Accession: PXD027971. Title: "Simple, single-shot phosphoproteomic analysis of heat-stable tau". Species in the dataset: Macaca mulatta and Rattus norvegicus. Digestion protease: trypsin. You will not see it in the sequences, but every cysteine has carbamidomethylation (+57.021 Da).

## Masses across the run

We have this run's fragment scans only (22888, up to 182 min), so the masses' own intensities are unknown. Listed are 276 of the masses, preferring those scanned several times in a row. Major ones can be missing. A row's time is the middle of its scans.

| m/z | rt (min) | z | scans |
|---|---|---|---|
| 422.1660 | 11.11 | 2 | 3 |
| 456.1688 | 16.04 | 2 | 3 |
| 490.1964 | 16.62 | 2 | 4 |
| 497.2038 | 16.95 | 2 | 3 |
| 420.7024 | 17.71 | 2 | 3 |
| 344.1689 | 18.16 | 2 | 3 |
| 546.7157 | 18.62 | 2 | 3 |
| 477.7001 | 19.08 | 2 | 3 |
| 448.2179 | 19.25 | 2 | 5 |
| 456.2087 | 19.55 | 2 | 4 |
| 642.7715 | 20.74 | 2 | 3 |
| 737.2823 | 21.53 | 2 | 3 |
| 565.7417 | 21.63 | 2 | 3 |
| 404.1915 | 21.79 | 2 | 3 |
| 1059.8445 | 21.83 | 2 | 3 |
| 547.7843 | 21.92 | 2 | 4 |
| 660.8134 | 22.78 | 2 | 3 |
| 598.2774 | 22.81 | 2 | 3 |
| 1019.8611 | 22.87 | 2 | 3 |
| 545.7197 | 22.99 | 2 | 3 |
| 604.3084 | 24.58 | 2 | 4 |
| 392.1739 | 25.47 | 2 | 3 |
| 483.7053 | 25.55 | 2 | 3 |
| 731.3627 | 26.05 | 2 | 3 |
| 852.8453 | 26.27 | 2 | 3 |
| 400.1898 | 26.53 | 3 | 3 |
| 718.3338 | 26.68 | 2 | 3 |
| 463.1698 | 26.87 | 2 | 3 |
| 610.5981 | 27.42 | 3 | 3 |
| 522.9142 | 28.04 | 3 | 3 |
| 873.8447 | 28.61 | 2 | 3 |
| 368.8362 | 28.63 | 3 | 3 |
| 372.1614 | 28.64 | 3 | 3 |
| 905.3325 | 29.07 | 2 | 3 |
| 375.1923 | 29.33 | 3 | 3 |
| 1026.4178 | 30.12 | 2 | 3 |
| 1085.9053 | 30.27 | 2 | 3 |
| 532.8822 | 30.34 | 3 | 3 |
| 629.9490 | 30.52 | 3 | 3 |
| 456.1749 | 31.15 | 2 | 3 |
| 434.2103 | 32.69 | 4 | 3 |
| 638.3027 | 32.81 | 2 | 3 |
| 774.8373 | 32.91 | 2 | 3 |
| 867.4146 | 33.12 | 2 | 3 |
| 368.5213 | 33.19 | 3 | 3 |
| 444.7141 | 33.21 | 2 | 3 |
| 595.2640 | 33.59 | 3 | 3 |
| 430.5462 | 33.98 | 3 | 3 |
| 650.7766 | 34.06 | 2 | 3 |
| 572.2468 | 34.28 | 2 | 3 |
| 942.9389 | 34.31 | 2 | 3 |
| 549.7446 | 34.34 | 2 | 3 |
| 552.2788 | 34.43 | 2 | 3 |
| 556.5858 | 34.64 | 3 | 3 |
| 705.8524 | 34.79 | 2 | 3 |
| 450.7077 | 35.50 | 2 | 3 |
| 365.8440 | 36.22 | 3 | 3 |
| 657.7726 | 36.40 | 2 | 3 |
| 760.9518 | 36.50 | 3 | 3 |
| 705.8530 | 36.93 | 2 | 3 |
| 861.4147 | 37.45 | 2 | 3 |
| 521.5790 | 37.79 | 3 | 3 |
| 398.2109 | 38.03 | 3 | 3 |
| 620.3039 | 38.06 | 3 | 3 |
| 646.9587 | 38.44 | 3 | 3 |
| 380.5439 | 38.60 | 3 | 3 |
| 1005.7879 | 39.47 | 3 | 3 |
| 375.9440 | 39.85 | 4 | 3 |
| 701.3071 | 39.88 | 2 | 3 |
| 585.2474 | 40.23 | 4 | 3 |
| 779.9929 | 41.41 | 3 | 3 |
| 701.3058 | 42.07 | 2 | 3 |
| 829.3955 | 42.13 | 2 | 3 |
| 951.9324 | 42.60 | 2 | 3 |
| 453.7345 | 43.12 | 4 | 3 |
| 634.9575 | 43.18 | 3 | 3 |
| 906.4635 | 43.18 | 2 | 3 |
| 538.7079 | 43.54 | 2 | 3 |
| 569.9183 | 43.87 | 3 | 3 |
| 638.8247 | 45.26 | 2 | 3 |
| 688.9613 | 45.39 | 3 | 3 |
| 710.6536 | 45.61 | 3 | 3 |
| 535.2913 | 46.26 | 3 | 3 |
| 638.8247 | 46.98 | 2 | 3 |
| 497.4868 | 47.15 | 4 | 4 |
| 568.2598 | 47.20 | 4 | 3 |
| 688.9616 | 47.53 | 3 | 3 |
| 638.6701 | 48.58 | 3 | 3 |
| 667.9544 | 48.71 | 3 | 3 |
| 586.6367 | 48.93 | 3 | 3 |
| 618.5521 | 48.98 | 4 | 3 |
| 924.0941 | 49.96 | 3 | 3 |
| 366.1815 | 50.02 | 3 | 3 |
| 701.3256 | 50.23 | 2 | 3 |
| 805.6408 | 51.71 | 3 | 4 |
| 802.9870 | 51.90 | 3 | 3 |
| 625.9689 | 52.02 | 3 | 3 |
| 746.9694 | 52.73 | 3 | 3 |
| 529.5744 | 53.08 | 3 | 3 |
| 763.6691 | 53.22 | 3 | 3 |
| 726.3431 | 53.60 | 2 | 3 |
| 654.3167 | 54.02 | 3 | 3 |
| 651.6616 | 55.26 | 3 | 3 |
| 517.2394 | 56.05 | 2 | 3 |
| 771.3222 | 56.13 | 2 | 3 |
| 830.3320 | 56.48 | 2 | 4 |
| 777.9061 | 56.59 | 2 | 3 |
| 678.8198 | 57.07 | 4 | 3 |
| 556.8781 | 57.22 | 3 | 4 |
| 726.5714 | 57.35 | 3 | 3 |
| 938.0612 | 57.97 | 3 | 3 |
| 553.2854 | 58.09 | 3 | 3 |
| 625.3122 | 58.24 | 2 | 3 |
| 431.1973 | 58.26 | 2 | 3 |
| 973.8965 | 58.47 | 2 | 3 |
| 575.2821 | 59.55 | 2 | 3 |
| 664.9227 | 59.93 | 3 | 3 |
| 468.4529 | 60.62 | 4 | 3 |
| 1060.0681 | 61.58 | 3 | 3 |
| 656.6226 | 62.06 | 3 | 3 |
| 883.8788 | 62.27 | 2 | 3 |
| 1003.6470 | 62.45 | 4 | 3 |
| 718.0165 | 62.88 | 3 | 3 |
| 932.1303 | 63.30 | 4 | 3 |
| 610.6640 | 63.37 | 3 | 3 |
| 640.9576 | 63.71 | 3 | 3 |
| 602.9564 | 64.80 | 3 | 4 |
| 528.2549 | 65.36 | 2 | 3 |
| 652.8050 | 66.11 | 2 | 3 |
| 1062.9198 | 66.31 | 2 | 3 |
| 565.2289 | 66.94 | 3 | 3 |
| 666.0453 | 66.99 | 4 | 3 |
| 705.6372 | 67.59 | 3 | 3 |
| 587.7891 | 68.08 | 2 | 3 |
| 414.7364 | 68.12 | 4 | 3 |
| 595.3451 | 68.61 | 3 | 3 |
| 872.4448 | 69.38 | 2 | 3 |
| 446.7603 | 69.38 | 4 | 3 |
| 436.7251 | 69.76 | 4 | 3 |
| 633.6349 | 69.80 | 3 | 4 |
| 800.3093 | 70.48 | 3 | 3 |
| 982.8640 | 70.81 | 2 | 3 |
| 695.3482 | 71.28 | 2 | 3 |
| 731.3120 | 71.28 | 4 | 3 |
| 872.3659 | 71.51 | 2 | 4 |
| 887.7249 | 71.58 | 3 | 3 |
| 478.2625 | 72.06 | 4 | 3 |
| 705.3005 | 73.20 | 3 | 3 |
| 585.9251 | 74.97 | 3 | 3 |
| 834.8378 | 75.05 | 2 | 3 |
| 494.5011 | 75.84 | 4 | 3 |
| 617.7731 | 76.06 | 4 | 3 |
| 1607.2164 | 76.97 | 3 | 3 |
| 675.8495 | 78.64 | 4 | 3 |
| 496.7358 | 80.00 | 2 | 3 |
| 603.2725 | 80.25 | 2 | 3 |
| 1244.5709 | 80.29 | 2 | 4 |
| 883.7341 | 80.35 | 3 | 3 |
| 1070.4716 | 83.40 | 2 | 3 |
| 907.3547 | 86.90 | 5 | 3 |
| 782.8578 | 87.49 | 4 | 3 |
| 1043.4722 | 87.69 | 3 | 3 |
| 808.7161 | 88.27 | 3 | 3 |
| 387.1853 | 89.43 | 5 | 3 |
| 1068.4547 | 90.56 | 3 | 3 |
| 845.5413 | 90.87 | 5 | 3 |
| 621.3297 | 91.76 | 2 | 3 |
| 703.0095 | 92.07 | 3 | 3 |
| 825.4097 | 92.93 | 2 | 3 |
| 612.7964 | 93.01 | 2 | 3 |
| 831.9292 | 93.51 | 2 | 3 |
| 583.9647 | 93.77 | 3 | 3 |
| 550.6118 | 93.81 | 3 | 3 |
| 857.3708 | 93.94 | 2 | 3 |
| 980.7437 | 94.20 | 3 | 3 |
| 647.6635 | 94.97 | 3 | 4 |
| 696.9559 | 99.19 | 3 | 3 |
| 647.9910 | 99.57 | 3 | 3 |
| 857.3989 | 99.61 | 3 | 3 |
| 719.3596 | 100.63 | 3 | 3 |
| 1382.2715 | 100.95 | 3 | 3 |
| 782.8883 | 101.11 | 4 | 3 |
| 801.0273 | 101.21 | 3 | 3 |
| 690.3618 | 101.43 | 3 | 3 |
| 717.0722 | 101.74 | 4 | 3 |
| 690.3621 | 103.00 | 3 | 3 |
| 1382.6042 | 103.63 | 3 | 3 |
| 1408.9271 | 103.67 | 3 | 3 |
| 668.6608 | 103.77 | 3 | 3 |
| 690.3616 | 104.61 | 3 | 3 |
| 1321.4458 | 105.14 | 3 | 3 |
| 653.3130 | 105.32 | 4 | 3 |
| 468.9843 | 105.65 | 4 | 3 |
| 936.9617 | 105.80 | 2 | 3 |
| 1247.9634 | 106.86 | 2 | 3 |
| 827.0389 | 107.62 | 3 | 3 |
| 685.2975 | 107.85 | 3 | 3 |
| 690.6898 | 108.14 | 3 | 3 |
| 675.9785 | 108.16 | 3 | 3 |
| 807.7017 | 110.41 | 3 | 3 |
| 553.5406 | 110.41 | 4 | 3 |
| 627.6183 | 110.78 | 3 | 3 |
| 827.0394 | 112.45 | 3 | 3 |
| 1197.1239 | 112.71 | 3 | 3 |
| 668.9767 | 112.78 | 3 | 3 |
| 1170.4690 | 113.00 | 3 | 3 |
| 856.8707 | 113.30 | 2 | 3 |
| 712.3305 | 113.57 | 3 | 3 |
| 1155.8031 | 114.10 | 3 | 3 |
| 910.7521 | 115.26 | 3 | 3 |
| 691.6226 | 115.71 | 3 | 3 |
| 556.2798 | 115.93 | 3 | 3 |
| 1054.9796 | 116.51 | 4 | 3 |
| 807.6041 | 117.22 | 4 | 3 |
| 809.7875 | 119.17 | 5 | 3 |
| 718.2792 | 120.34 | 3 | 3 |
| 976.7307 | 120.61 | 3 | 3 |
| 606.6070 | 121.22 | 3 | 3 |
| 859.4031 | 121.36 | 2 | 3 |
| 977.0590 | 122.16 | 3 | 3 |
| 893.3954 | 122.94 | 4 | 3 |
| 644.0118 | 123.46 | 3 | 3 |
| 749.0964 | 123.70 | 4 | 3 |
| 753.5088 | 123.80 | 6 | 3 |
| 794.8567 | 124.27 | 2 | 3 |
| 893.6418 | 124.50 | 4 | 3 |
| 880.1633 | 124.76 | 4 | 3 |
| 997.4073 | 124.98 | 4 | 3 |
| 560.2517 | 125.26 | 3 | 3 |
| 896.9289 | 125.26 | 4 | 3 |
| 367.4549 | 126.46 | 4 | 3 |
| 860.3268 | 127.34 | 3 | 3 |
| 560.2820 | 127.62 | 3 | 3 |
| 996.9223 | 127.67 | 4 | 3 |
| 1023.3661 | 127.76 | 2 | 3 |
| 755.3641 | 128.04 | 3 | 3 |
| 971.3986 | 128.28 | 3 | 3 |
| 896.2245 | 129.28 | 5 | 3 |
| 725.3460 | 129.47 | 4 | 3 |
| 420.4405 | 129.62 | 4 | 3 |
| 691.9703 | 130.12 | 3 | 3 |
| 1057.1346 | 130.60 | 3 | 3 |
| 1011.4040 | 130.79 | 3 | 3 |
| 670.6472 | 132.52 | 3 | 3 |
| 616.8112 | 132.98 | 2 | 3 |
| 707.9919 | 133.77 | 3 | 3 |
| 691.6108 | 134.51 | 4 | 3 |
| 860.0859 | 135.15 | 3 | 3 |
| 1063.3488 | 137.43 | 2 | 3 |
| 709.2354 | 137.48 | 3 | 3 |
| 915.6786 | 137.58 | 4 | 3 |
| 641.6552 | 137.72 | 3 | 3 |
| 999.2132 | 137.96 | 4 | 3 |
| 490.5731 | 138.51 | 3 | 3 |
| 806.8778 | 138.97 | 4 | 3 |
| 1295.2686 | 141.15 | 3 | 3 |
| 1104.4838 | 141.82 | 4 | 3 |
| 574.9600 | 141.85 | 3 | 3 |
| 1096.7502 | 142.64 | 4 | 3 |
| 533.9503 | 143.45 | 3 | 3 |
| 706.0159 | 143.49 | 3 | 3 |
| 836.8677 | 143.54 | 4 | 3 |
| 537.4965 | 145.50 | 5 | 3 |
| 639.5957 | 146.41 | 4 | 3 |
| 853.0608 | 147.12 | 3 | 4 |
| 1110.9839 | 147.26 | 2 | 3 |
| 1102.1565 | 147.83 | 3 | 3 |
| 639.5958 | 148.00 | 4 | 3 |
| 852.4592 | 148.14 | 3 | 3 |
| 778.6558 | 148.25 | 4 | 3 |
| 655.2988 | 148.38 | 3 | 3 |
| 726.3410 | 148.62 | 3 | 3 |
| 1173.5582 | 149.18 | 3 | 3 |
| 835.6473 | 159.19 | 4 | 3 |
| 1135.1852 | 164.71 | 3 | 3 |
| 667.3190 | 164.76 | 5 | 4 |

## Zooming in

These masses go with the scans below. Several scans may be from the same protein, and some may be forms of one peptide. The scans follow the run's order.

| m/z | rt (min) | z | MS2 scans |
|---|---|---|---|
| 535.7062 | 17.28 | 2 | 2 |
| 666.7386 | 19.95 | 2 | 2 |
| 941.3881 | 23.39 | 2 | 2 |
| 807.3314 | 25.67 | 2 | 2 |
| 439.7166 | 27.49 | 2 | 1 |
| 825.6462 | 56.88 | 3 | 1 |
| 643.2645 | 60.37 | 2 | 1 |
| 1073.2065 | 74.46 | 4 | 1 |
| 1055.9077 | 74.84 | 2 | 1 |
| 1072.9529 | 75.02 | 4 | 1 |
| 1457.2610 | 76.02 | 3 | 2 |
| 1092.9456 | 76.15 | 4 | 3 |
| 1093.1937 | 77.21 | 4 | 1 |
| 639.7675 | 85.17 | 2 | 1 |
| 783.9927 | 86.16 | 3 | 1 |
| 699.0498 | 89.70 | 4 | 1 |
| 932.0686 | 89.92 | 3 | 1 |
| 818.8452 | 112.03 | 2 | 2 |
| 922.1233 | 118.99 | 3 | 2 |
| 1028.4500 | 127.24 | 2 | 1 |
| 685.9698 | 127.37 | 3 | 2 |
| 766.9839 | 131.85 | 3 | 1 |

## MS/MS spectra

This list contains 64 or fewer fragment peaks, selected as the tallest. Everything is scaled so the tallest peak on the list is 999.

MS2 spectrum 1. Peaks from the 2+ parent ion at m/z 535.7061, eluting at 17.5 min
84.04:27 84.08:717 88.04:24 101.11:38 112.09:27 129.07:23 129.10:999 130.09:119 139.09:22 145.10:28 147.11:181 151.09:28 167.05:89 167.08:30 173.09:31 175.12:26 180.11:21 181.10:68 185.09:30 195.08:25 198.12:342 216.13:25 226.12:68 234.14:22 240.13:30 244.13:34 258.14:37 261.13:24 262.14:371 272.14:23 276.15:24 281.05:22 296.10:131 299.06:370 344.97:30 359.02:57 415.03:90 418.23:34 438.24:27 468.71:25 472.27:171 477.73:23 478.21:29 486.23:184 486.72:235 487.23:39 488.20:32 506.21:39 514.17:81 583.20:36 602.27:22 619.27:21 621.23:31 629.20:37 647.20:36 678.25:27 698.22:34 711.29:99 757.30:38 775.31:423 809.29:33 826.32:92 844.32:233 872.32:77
Plausible peptides:
#1 KS[+79.9663]PGDEDDK 99%
Peak annotations: 147.11 y1, 262.14 y2, 506.21 y4, 621.23 y5, 678.25 y6, 775.31 y7, 296.10 b2, 129.10 y1-H2O, 130.09 y1-NH3, 244.13 y2-H2O, 488.20 y4-H2O, 757.30 y7-H2O, 844.32 y8-H3PO4, 198.12 b2-H3PO4, 711.29 b7-H3PO4, 826.32 b8-H3PO4, 101.11 a1, 486.72 prec-H3PO4++, 514.17 int PGDED, 629.20 int PGDEDD, 84.04 immonium E-H2O, 84.08 immonium K-NH3, 88.04 immonium D

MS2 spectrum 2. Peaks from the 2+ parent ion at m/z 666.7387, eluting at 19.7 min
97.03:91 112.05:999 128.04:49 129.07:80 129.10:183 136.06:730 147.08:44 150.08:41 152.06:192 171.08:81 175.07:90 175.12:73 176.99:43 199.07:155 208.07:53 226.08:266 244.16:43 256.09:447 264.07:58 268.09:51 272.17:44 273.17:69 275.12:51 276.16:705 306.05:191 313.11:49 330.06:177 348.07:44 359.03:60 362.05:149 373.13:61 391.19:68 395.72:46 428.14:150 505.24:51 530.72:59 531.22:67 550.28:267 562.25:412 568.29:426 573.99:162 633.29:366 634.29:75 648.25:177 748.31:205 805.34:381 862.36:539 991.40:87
Plausible peptides:
#1 SSS[+79.9663]EGGDAGNDTR 85%
#2 SS[+79.9663]SEGGDAGNDTR 5%
#3 S[+79.9663]SSEGGDAGNDTR 5%
Same sequence; the site is what is uncertain.
Peak annotations (best match): 175.12 y1, 276.16 y2, 391.19 y3, 505.24 y4, 562.25 y5, 633.29 y6, 748.31 y7, 805.34 y8, 862.36 y9, 991.40 y10, 175.07 b2, 530.72 y11-H3PO4++, 373.13 b4-H3PO4, 147.08 a2, 531.22 y11-H3PO4++ isotope

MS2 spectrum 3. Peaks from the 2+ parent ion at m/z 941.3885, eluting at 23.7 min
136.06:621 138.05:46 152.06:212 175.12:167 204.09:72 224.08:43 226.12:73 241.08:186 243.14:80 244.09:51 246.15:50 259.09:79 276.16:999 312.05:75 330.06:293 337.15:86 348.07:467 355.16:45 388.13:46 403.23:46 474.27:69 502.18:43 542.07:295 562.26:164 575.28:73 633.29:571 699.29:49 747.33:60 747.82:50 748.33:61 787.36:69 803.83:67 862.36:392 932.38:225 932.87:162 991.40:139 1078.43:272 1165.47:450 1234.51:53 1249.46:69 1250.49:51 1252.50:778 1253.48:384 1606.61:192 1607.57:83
Relative to scan 2, the neutral mass is about 549.30 Da heavier. Recurring here: scan 2's y1, y2, y5, y6, y7, y9 and y10.
Plausible peptides:
#1 EEENKSSSEGGDAGNDTR 99%
Peak annotations: 175.12 y1, 276.16 y2, 562.26 y5, 633.29 y6, 748.33 y7, 862.36 y9, 991.40 y10, 1078.43 y11, 1165.47 y12, 1252.50 y13, 747.82 y15++, 259.09 b2, 388.13 b3, 502.18 b4, 1249.46 b12, 1606.61 b16, 1234.51 y13-H2O, 803.83 y16-NH3++, 241.08 b2-H2O, 699.29 b6-H2O, 932.38 prec-H2O++, 932.87 prec-NH3++, 243.14 int NK, 244.09 int EN

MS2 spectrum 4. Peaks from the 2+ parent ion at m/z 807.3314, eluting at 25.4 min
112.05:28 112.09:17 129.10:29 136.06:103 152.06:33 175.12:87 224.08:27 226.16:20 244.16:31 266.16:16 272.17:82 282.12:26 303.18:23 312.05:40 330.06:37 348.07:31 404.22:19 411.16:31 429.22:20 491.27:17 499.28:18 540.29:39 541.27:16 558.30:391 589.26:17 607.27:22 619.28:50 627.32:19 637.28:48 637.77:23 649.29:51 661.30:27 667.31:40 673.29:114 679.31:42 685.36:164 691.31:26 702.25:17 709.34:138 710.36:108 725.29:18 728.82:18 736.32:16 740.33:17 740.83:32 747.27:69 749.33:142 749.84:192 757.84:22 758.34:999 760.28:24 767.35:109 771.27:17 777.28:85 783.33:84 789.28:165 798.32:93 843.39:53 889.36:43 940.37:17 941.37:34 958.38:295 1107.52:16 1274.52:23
Plausible peptides:
#1 SAGGREDSES[+79.9663]PGTQR 99%
Peak annotations: 175.12 y1, 303.18 y2, 404.22 y3, 558.30 y5, 725.29 y6, 941.37 y8, 429.22 b5, 673.29 b7, 889.36 b9, 540.29 y5-H2O, 541.27 y5-NH3, 627.32 y6-H3PO4, 843.39 y8-H3PO4, 679.31 y13-H3PO4++, 958.38 b10-H3PO4, 758.34 prec-H3PO4++, 798.32 prec-H2O++, 112.09 immonium R-NH3

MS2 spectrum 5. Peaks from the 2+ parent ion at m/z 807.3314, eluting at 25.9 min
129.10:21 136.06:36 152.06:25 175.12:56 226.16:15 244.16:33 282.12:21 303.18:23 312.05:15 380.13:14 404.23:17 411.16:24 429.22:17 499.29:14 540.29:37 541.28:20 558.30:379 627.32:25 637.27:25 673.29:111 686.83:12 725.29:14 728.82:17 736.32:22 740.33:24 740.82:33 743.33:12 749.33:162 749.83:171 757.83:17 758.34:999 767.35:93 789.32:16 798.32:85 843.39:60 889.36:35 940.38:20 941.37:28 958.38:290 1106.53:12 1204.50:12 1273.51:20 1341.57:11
The same precursor as scan 4. Recurring here: that scan's b7, b9, y1, y2, y3, y5, y6 and y8.
Plausible peptides:
#1 SAGGREDSES[+79.9663]PGTQR 99%
Peak annotations: 175.12 y1, 303.18 y2, 404.23 y3, 558.30 y5, 725.29 y6, 941.37 y8, 429.22 b5, 673.29 b7, 889.36 b9, 540.29 y5-H2O, 627.32 y6-H3PO4, 843.39 y8-H3PO4, 958.38 b10-H3PO4, 758.34 prec-H3PO4++, 798.32 prec-H2O++

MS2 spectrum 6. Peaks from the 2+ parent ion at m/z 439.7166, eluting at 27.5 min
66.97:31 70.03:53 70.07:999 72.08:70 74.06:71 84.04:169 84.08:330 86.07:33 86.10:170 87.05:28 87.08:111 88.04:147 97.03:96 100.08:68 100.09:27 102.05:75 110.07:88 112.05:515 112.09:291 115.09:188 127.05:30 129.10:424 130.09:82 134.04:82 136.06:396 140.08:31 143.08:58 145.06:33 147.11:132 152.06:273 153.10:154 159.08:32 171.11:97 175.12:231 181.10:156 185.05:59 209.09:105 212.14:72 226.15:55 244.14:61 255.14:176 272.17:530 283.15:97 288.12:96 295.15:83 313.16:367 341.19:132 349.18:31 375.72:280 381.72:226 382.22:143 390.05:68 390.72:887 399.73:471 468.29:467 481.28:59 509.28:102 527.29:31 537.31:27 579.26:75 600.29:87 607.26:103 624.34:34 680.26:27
Plausible peptides:
#1 RSS[+79.9663]PVPR 99%
Peak annotations: 175.12 y1, 272.17 y2, 468.29 y4, 244.14 b2, 607.26 b5, 255.14 y2-NH3, 537.31 y5-H3PO4, 624.34 y6-H3PO4, 313.16 b3-H3PO4, 509.28 b5-H3PO4, 579.26 a5, 390.72 prec-H3PO4++, 70.07 immonium P, 72.08 immonium V, 112.09 immonium R-NH3

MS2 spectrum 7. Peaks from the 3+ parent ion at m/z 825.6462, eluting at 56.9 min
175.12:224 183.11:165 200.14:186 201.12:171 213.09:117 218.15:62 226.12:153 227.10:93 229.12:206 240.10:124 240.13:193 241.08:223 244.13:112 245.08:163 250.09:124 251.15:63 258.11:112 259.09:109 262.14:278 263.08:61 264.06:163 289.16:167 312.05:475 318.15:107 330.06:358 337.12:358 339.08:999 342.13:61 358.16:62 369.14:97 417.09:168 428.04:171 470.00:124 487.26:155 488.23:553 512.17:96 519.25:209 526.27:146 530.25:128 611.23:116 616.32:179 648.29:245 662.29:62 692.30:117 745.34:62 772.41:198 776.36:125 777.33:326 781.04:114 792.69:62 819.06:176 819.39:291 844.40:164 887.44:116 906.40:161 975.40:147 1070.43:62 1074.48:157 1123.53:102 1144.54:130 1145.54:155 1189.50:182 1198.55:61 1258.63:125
Plausible peptides:
#1 VEEEQEADEEDVS[+79.9663]EEETENR 99%
Peak annotations: 175.12 y1, 289.16 y2, 519.25 y4, 648.29 y5, 777.33 y6, 229.12 b2, 358.16 b3, 975.40 y8-H3PO4, 1189.50 y10-H3PO4, 201.12 a2

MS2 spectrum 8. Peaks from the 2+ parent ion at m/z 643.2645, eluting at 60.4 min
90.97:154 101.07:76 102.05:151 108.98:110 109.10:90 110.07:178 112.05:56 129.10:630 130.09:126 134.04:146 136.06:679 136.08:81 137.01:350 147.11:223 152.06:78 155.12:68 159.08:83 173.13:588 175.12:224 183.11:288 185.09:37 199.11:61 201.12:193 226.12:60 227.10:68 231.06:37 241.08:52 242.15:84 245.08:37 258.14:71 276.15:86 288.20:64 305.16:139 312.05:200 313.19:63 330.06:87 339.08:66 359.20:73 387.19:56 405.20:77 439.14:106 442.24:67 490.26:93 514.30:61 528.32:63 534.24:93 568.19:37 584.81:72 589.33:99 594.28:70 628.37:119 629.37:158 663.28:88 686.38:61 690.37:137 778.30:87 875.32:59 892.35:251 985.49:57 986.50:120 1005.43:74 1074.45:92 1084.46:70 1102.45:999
Plausible peptides:
#1 IS[+79.9663]LNDEEEEK 99%
Peak annotations: 147.11 y1, 276.15 y2, 405.20 y3, 534.24 y4, 663.28 y5, 778.30 y6, 892.35 y7, 1005.43 y8, 129.10 y1-H2O, 130.09 y1-NH3, 258.14 y2-H2O, 387.19 y3-H2O, 875.32 y7-NH3, 1074.45 y9-H3PO4, 183.11 b2-H3PO4, 594.28 prec-H3PO4++, 102.05 immonium E

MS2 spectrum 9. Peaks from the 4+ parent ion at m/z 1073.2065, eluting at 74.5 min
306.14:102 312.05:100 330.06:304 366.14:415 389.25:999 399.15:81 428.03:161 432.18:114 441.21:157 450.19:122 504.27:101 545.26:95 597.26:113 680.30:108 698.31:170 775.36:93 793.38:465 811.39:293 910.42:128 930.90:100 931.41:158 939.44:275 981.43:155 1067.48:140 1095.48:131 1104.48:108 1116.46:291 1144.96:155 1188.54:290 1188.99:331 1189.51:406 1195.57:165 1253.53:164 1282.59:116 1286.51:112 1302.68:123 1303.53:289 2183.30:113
Plausible peptides:
#1 FTGYQTIQQQSSSETEGEGGNTADASS[+79.9663]EEEGDRVEDGKGK via the M+1 peak 40%
#2 FTGYQTIQQQSSSETEGEGGNTADAS[+79.9663]SEEEGDRVEDGKGK via the M+1 peak 40%
Same sequence; the site is what is uncertain.
Peak annotations (best match): 389.25 y4, 504.27 y5, 306.14 b3, 597.26 b5, 698.31 b6, 811.39 b7, 939.44 b8, 1195.57 b10, 1282.59 b11, 930.90 y18-H3PO4++, 981.43 y19-H3PO4++, 1095.48 y22-H3PO4++, 1303.53 y26-H3PO4++, 680.30 b6-H2O, 793.38 b7-H2O, 450.19 int TGYQ, 931.41 y18-H3PO4++ isotope

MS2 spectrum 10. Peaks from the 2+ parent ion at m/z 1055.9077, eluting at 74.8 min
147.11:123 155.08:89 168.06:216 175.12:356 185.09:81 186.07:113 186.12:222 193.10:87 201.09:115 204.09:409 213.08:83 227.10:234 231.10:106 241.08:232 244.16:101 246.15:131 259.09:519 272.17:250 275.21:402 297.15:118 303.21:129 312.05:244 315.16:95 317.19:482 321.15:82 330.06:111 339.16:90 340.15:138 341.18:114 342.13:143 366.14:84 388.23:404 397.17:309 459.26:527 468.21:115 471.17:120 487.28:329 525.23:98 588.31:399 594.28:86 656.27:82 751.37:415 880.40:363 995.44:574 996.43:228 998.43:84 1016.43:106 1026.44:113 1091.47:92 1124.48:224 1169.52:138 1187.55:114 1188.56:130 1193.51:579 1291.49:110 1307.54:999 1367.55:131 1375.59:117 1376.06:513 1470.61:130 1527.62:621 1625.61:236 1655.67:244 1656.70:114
Plausible peptides:
#1 EEVGAGYNS[+79.9663]EDEYEAAAAR 90%
Peak annotations: 175.12 y1, 246.15 y2, 317.19 y3, 388.23 y4, 459.26 y5, 588.31 y6, 751.37 y7, 880.40 y8, 995.44 y9, 1124.48 y10, 1291.49 y11, 1625.61 y14, 259.09 b2, 1193.51 y11-H3PO4, 1307.54 y12-H3PO4, 1470.61 y13-H3PO4, 1527.62 y14-H3PO4, 1655.67 y16-H3PO4, 241.08 b2-H2O, 340.15 b3-H2O, 397.17 b4-H2O, 468.21 b5-H2O, 525.23 b6-H2O, 231.10 a2, 201.09 int EA

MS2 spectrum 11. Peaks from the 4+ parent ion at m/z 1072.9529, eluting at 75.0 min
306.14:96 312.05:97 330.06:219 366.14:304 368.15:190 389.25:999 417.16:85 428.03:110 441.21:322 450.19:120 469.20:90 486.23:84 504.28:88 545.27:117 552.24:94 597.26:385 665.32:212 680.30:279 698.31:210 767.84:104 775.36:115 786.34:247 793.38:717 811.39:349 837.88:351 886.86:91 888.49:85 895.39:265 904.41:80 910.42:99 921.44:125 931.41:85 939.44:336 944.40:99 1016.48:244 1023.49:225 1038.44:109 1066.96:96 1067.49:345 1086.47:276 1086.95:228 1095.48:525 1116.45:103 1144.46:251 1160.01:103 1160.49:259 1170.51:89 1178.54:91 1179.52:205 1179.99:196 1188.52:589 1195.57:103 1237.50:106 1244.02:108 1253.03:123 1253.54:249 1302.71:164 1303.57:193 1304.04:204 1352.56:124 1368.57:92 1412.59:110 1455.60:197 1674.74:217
Plausible peptides:
#1 FTGYQTIQQQSSSETEGEGGNTADAS[+79.9663]SEEEGDRVEDGKGK 75%
#2 FTGYQTIQQQSSSETEGEGGNTADASS[+79.9663]EEEGDRVEDGKGK 20%
Same sequence; the site is what is uncertain.
Peak annotations (best match): 389.25 y4, 504.28 y5, 888.49 y8, 767.84 y14++, 886.86 y16++, 1144.46 y22++, 1237.50 y24++, 1352.56 y26++, 306.14 b3, 469.20 b4, 597.26 b5, 698.31 b6, 811.39 b7, 939.44 b8, 1195.57 b10, 1674.74 y16-H3PO4, 837.88 y16-H3PO4++, 895.39 y17-H3PO4++, 1038.44 y20-H3PO4++, 1066.96 y21-H3PO4++, 1095.48 y22-H3PO4++, 1160.01 y23-H3PO4++, 1188.52 y24-H3PO4++, 1253.03 y25-H3PO4++, 1303.57 y26-H3PO4++, 680.30 b6-H2O, 793.38 b7-H2O, 921.44 b8-H2O, 1178.54 b10-NH3, 441.21 a4, 450.19 int TGYQ, 1253.54 y25-H3PO4++ isotope

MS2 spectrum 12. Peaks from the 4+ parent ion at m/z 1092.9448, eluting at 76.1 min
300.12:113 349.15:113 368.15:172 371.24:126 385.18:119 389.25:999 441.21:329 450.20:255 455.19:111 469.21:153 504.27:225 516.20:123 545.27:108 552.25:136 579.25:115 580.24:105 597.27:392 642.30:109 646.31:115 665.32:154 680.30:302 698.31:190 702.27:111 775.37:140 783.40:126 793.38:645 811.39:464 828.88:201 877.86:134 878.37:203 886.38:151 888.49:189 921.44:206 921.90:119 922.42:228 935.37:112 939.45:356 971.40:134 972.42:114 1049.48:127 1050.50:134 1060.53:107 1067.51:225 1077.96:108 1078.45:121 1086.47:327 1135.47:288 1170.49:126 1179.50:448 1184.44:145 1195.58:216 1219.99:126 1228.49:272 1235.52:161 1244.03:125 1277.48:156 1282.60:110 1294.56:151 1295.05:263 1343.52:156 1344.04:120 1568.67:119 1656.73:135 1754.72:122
Plausible peptides:
#1 FTGYQTIQQQSSSETEGEGGNTADAS[+79.9663]S[+79.9663]EEEGDRVEDGKGK 90%
Peak annotations: 389.25 y4, 504.27 y5, 888.49 y8, 1060.53 y10, 1184.44 y22++, 1277.48 y24++, 469.21 b4, 597.27 b5, 698.31 b6, 811.39 b7, 939.45 b8, 1067.51 b9, 1195.58 b10, 1282.60 b11, 371.24 y4-H2O, 1754.72 y16-H3PO4, 877.86 y16-H3PO4++, 935.37 y17-H3PO4++, 1078.45 y20-H3PO4++, 1135.47 y22-H3PO4++, 1228.49 y24-H3PO4++, 579.25 b5-H2O, 580.24 b5-NH3, 680.30 b6-H2O, 793.38 b7-H2O, 921.44 b8-H2O, 922.42 b8-NH3, 1568.67 b14-NH3, 441.21 a4, 783.40 a7, 349.15 int GYQ, 385.18 int QQQ, 450.20 int TGYQ, 878.37 y16-H3PO4++ isotope

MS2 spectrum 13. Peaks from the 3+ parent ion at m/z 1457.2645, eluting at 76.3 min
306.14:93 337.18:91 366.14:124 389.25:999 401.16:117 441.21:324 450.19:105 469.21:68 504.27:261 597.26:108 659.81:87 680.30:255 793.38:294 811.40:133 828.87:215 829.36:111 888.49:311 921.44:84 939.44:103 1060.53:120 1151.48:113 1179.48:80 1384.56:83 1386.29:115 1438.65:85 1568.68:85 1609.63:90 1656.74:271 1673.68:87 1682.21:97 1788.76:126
Plausible peptides: no peptide assigned

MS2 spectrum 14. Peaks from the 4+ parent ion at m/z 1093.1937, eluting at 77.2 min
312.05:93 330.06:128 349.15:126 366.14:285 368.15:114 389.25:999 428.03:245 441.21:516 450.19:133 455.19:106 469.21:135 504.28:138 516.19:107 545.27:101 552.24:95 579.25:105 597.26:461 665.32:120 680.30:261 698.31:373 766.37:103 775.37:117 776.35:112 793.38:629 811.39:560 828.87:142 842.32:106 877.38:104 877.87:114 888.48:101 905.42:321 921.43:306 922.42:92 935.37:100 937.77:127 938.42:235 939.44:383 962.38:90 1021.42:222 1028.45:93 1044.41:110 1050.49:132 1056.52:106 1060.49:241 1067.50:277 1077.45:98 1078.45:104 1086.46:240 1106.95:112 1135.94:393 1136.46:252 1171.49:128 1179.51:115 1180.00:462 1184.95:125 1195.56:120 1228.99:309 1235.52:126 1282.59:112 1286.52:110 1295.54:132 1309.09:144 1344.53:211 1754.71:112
Plausible peptides:
#1 FTGYQTIQQQSSSETEGEGGNTADAS[+79.9663]S[+79.9663]EEEGDRVEDGKGK via the M+1 peak 85%
Peak annotations: 389.25 y4, 504.28 y5, 888.48 y8, 469.21 b4, 597.26 b5, 698.31 b6, 811.39 b7, 939.44 b8, 1067.50 b9, 1195.56 b10, 1282.59 b11, 1754.71 y16-H3PO4, 877.87 y16-H3PO4++, 935.37 y17-H3PO4++, 1021.42 y19-H3PO4++, 1106.95 y21-H3PO4++, 579.25 b5-H2O, 680.30 b6-H2O, 793.38 b7-H2O, 921.43 b8-H2O, 922.42 b8-NH3, 1050.49 b9-NH3, 441.21 a4, 349.15 int GYQ, 450.19 int TGYQ

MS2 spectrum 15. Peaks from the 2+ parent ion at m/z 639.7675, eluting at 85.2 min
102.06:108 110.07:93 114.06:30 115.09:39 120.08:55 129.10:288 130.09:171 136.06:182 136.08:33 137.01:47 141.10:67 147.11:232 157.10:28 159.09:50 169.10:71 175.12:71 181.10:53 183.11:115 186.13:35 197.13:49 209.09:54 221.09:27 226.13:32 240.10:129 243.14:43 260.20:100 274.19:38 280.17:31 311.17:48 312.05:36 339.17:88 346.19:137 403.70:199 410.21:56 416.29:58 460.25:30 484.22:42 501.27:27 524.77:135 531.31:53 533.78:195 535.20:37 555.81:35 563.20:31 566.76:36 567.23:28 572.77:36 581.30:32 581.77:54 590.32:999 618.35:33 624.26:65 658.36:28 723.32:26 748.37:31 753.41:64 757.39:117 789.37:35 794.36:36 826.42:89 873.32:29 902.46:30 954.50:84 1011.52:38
Plausible peptides: no peptide assigned

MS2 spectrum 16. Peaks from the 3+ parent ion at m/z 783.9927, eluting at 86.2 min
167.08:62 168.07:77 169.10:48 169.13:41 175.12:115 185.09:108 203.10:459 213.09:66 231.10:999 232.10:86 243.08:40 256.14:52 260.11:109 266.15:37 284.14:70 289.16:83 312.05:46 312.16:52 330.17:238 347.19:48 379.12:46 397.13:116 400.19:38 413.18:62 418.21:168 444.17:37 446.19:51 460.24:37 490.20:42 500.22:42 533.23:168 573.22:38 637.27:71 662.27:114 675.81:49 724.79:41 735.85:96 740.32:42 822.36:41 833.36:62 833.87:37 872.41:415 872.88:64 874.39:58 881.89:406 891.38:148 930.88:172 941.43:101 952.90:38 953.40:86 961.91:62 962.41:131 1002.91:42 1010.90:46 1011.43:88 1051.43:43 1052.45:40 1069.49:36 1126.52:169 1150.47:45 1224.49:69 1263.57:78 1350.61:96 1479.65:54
Plausible peptides:
#1 TEVCPWESHGQS[+79.9663]PLEDENR 90%
Peak annotations: 175.12 y1, 289.16 y2, 418.21 y3, 533.23 y4, 662.27 y5, 872.41 y7, 1224.49 y10, 724.79 y12++, 930.88 y15++, 1010.90 y16++, 231.10 b2, 330.17 b3, 490.20 b4, 400.19 y3-H2O, 941.43 y8-H3PO4, 1069.49 y9-H3PO4, 1126.52 y10-H3PO4, 1263.57 y11-H3PO4, 1350.61 y12-H3PO4, 675.81 y12-H3PO4++, 1479.65 y13-H3PO4, 740.32 y13-H3PO4++, 881.89 y15-H3PO4++, 961.91 y16-H3PO4++, 1051.43 y17-H2O++, 213.09 b2-H2O, 312.16 b3-H2O, 203.10 a2, 256.14 int PW-CO, 260.11 int VC, 284.14 int PW, 413.18 int PWE, 500.22 int PWES, 637.27 int PWESH, 962.41 y16-H3PO4++ isotope

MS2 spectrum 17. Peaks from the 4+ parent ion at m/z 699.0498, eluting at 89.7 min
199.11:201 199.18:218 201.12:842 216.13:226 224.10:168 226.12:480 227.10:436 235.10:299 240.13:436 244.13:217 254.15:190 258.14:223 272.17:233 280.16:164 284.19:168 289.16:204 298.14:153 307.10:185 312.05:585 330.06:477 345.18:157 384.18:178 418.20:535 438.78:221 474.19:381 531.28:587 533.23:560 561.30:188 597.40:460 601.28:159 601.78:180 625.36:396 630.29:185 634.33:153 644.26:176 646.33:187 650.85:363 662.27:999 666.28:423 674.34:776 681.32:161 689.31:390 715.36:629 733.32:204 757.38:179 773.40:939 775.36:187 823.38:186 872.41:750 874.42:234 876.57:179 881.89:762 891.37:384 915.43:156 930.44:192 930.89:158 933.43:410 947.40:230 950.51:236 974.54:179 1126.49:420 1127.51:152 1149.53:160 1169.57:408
Compared with scan 16, this peptide measures about 443.21 Da heavier. The peaks in common include scan 16's y2, y3, y4, y5, y7 and y15++. Moved by the same mass: that scan's b4 to 933.43 (b8 here).
Plausible peptides:
#1 SIDKTEVCPWESHGQS[+79.9663]PLEDENR 90%
#2 SIDKTEVCPWES[+79.9663]HGQSPLEDENR 5%
Same sequence; the site is what is uncertain.
Peak annotations (best match): 289.16 y2, 418.20 y3, 533.23 y4, 662.27 y5, 775.36 y6, 872.41 y7, 930.89 y15++, 201.12 b2, 674.34 b6, 773.40 b7, 933.43 b8, 644.26 y5-H2O, 881.89 y15-H3PO4++, 1126.49 y19-H3PO4++, 298.14 b3-H2O, 915.43 b8-H2O, 646.33 a6, 345.18 int DKT

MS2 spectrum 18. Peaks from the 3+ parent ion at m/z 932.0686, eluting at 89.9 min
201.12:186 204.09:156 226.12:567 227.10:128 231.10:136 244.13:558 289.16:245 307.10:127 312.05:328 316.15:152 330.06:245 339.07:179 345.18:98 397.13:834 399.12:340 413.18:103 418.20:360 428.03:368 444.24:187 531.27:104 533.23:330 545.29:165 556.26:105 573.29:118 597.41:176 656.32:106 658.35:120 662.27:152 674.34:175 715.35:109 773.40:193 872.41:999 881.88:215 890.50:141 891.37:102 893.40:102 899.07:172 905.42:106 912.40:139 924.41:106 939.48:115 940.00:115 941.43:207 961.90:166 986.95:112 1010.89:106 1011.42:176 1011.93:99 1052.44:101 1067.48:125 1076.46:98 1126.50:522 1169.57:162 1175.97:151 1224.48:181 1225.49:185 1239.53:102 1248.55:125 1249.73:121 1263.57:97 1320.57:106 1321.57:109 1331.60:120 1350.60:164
Plausible peptides:
#1 SIDKTEVCPWESHGQS[+79.9663]PLEDENR via the M+1 peak 99%
Peak annotations: 289.16 y2, 418.20 y3, 533.23 y4, 662.27 y5, 872.41 y7, 1224.48 y10, 1010.89 y16++, 1239.53 y20++, 201.12 b2, 316.15 b3, 444.24 b4, 545.29 b5, 674.34 b6, 773.40 b7, 941.43 y8-H3PO4, 1126.50 y10-H3PO4, 1263.57 y11-H3PO4, 1350.60 y12-H3PO4, 881.88 y15-H3PO4++, 961.90 y16-H3PO4++, 656.32 b6-H2O, 912.40 b16-H3PO4++, 899.07 prec-H3PO4+++, 231.10 int TE, 244.13 int DK, 345.18 int DKT, 413.18 int PWE, 1225.49 y10 isotope

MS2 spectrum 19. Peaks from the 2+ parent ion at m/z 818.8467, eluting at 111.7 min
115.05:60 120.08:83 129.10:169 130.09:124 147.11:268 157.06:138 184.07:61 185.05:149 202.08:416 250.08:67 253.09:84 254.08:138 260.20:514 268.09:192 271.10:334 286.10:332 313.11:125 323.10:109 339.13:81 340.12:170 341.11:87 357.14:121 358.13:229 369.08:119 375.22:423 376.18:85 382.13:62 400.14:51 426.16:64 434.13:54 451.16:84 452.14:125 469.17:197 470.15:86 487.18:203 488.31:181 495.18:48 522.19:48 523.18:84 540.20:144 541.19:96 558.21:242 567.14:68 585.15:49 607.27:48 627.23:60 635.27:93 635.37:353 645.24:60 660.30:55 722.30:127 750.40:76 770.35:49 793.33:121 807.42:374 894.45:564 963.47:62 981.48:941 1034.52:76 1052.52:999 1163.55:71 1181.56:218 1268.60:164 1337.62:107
Plausible peptides:
#1 SNS[+79.9663]SEASSGDFLDLK 90%
Peak annotations: 147.11 y1, 260.20 y2, 375.22 y3, 488.31 y4, 635.37 y5, 750.40 y6, 807.42 y7, 894.45 y8, 981.48 y9, 1052.52 y10, 1181.56 y11, 1268.60 y12, 202.08 b2, 369.08 b3, 585.15 b5, 129.10 y1-H2O, 130.09 y1-NH3, 963.47 y9-H2O, 1034.52 y10-H2O, 1163.55 y11-H2O, 1337.62 y13-H3PO4, 184.07 b2-H2O, 185.05 b2-NH3, 271.10 b3-H3PO4, 358.13 b4-H3PO4, 487.18 b5-H3PO4, 567.14 b5-H2O, 558.21 b6-H3PO4, 645.24 b7-H3PO4, 376.18 int DFL, 120.08 immonium F

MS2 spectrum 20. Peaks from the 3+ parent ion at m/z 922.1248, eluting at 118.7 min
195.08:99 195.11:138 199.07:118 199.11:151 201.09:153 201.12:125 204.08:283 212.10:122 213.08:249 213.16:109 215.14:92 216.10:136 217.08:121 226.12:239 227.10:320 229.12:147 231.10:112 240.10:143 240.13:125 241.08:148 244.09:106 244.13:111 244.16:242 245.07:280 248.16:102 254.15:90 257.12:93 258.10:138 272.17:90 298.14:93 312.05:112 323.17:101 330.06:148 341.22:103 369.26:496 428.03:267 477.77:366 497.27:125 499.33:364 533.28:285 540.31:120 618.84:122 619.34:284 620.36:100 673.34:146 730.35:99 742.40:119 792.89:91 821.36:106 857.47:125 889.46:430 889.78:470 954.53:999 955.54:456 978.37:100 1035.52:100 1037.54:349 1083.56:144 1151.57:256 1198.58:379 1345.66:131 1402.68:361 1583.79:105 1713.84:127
Plausible peptides:
#1 VLRPPGGGSNFS[+79.9663]LGFDEPTEQPVRK 75%
#2 VLRPPGGGS[+79.9663]NFSLGFDEPTEQPVRK 15%
Same sequence; the site is what is uncertain.
Peak annotations (best match): 499.33 y4, 857.47 y7, 954.53 y8, 477.77 y8++, 1083.56 y9, 1198.58 y10, 1345.66 y11, 673.34 y11++, 1402.68 y12, 213.16 b2, 369.26 b3, 533.28 y9-H2O++, 792.89 y14-H3PO4++, 1151.57 b12-H3PO4, 1583.79 b16-H3PO4, 889.46 prec-H3PO4+++, 212.10 int PGG

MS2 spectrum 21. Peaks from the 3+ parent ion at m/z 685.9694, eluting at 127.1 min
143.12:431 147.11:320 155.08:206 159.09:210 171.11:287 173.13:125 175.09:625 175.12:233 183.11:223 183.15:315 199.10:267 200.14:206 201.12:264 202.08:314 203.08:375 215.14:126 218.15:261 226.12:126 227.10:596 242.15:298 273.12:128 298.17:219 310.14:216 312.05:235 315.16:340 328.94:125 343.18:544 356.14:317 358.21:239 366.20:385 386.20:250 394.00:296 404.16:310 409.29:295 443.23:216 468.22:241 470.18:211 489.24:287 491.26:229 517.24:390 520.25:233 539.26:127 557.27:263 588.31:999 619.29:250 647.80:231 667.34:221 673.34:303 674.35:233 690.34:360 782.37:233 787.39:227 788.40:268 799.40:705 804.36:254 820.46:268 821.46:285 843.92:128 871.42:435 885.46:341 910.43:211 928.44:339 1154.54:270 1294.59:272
Plausible peptides:
#1 MASNIFGT[+79.9663]PEENPPSWAK 99%
Peak annotations: 147.11 y1, 218.15 y2, 491.26 y4, 588.31 y5, 343.18 y6++, 799.40 y7, 928.44 y8, 1154.54 y10, 203.08 b2, 404.16 b4, 517.24 b5, 200.14 y2-H2O, 201.12 y2-NH3, 667.34 y6-H2O, 782.37 y7-NH3, 910.43 y8-H2O, 619.29 y11-H3PO4++, 1294.59 y12-H3PO4, 647.80 y12-H3PO4++, 804.36 b8-H3PO4, 175.09 a2, 489.24 a5, 199.10 int PE-CO, 202.08 int SN, 227.10 int PE, 273.12 int ASN, 315.16 int SNI, 356.14 int PEE, 386.20 int ASNI, 468.22 int PPSW, 470.18 int PEEN, 539.26 int PPSWA, 159.09 immonium W

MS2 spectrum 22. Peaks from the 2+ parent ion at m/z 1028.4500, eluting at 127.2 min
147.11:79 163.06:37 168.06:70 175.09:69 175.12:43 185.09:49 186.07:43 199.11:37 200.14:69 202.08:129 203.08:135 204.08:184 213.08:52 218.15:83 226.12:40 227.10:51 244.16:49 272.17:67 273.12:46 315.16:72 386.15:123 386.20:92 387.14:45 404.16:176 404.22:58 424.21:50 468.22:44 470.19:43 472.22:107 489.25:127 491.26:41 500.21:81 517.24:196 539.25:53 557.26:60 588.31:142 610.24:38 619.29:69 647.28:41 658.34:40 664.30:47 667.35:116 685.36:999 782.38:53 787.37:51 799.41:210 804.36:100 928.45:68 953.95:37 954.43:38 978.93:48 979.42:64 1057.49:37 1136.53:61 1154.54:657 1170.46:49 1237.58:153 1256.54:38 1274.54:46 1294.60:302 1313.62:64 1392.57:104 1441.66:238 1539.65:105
Same neutral mass as scan 21, at another charge and at about the same time. Shared peaks include that scan's b5, y1, y2, y4, y5, y7, y8 and y10.
Plausible peptides:
#1 MASNIFGT[+79.9663]PEENPPSWAK 99%
Peak annotations: 147.11 y1, 218.15 y2, 404.22 y3, 491.26 y4, 588.31 y5, 685.36 y6, 799.41 y7, 928.45 y8, 1057.49 y9, 1154.54 y10, 1392.57 y12, 1539.65 y13, 203.08 b2, 404.16 b4, 517.24 b5, 664.30 b6, 200.14 y2-H2O, 667.35 y6-H2O, 782.38 y7-NH3, 1136.53 y10-H2O, 1237.58 y11-H3PO4, 619.29 y11-H3PO4++, 1294.60 y12-H3PO4, 1441.66 y13-H3PO4, 386.15 b4-H2O, 500.21 b5-NH3, 647.28 b6-NH3, 804.36 b8-H3PO4, 175.09 a2, 489.25 a5, 185.09 int PS, 199.11 int PE-CO, 202.08 int SN, 227.10 int PE, 273.12 int ASN, 315.16 int SNI, 386.20 int ASNI, 468.22 int PPSW, 470.19 int PEEN, 539.25 int PPSWA

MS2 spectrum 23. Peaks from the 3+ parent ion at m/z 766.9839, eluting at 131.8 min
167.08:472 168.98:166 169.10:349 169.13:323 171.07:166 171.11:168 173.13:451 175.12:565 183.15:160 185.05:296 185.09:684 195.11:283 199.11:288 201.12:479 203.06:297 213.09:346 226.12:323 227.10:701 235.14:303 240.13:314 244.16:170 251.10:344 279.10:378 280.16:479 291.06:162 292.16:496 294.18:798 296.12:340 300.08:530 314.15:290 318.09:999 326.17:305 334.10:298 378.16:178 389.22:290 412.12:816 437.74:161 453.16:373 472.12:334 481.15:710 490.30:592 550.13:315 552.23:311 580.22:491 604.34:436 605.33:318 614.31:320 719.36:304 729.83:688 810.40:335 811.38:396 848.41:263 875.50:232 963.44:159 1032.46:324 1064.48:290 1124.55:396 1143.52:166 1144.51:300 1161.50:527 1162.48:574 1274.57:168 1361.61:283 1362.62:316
Plausible peptides:
#1 DSDYVYPSLES[+79.9663]DEDNPVFK 95%
#2 DSDYVYPS[+79.9663]LESDEDNPVFK 5%
Same sequence; the site is what is uncertain.
Peak annotations (best match): 294.18 y2, 490.30 y4, 604.34 y5, 719.36 y6, 848.41 y7, 963.44 y8, 203.06 b2, 318.09 b3, 481.15 b4, 580.22 b5, 1032.46 y9-H3PO4, 1161.50 y10-H3PO4, 1274.57 y11-H3PO4, 1361.61 y12-H3PO4, 729.83 y13-H3PO4++, 811.38 y14-H3PO4++, 185.05 b2-H2O, 300.08 b3-H2O, 453.16 a4, 552.23 a5, 378.16 int DYV, 1362.62 y12-H3PO4 isotope

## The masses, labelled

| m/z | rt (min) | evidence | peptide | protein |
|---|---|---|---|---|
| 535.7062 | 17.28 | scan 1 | KS[+79.9663]PGDEDDK | Hdgfl3 |
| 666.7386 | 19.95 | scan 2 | SSS[+79.9663]EGGDAGNDTR (site uncertain) | Hdgfl3 |
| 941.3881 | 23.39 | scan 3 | EEENKSSSEGGDAGNDTR | Hdgfl3 |
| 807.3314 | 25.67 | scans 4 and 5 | SAGGREDSES[+79.9663]PGTQR | Jpt1 |
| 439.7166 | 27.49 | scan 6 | RSS[+79.9663]PVPR | Synm |
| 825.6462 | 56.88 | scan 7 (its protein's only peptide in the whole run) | VEEEQEADEEDVS[+79.9663]EEETENR | Tmx1 (rests on one peptide) |
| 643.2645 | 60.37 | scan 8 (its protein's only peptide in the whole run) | IS[+79.9663]LNDEEEEK | Adgrb3 (rests on one peptide) |
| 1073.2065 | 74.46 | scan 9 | FTGYQTIQQQSSSETEGEGGNTADASS[+79.9663]EEEGDRVEDGKGK via the M+1 peak (only a guess) | Hdgfl3, if the peptide is right |
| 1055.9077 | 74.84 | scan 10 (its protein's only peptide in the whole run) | EEVGAGYNS[+79.9663]EDEYEAAAAR | OTUD5 (rests on one peptide) |
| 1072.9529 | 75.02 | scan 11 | FTGYQTIQQQSSSETEGEGGNTADAS[+79.9663]SEEEGDRVEDGKGK (site uncertain) | Hdgfl3 |
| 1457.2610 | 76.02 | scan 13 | no label | - |
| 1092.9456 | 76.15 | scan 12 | FTGYQTIQQQSSSETEGEGGNTADAS[+79.9663]S[+79.9663]EEEGDRVEDGKGK | Hdgfl3 |
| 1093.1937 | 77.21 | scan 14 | FTGYQTIQQQSSSETEGEGGNTADAS[+79.9663]S[+79.9663]EEEGDRVEDGKGK via the M+1 peak | Hdgfl3 |
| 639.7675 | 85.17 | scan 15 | no label | - |
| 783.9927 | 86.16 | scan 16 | TEVCPWESHGQS[+79.9663]PLEDENR | Gpr158 |
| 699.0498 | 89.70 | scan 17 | SIDKTEVCPWESHGQS[+79.9663]PLEDENR (site uncertain) | Gpr158 |
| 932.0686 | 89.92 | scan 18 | SIDKTEVCPWESHGQS[+79.9663]PLEDENR via the M+1 peak | Gpr158 |
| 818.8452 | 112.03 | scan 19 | SNS[+79.9663]SEASSGDFLDLK | Jpt1 |
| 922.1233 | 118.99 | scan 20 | VLRPPGGGSNFS[+79.9663]LGFDEPTEQPVRK (site uncertain) | Jpt1 |
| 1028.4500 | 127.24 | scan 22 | MASNIFGT[+79.9663]PEENPPSWAK | Jpt1 |
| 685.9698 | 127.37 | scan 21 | MASNIFGT[+79.9663]PEENPPSWAK | Jpt1 |
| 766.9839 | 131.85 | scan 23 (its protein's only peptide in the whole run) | DSDYVYPSLES[+79.9663]DEDNPVFK (site uncertain) | Phf2 (rests on one peptide) |

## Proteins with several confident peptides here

- Scans 1, 2, 3, 11, 12 and 14: 4 peptides of Hepatoma-derived growth factor-related protein 3 (Hdgfl3, Q923W4, Rattus norvegicus). These scans cover residues 96-135, 160-168 and 172-189 of its 202 residues. Scan 9 may belong here too.
- Scans 4, 5, 19, 20, 21 and 22: 4 peptides of Jupiter microtubule associated homolog 1 (Jpt1, Q6AXU6, Rattus norvegicus). These scans cover residues 20-44 and 47-94 of its 149 residues.
- Scans 16, 17 and 18: 2 peptides of Metabotropic glycine receptor (Gpr158, D4A6L0, Rattus norvegicus). These scans cover residues 1061-1083 of its 1202 residues.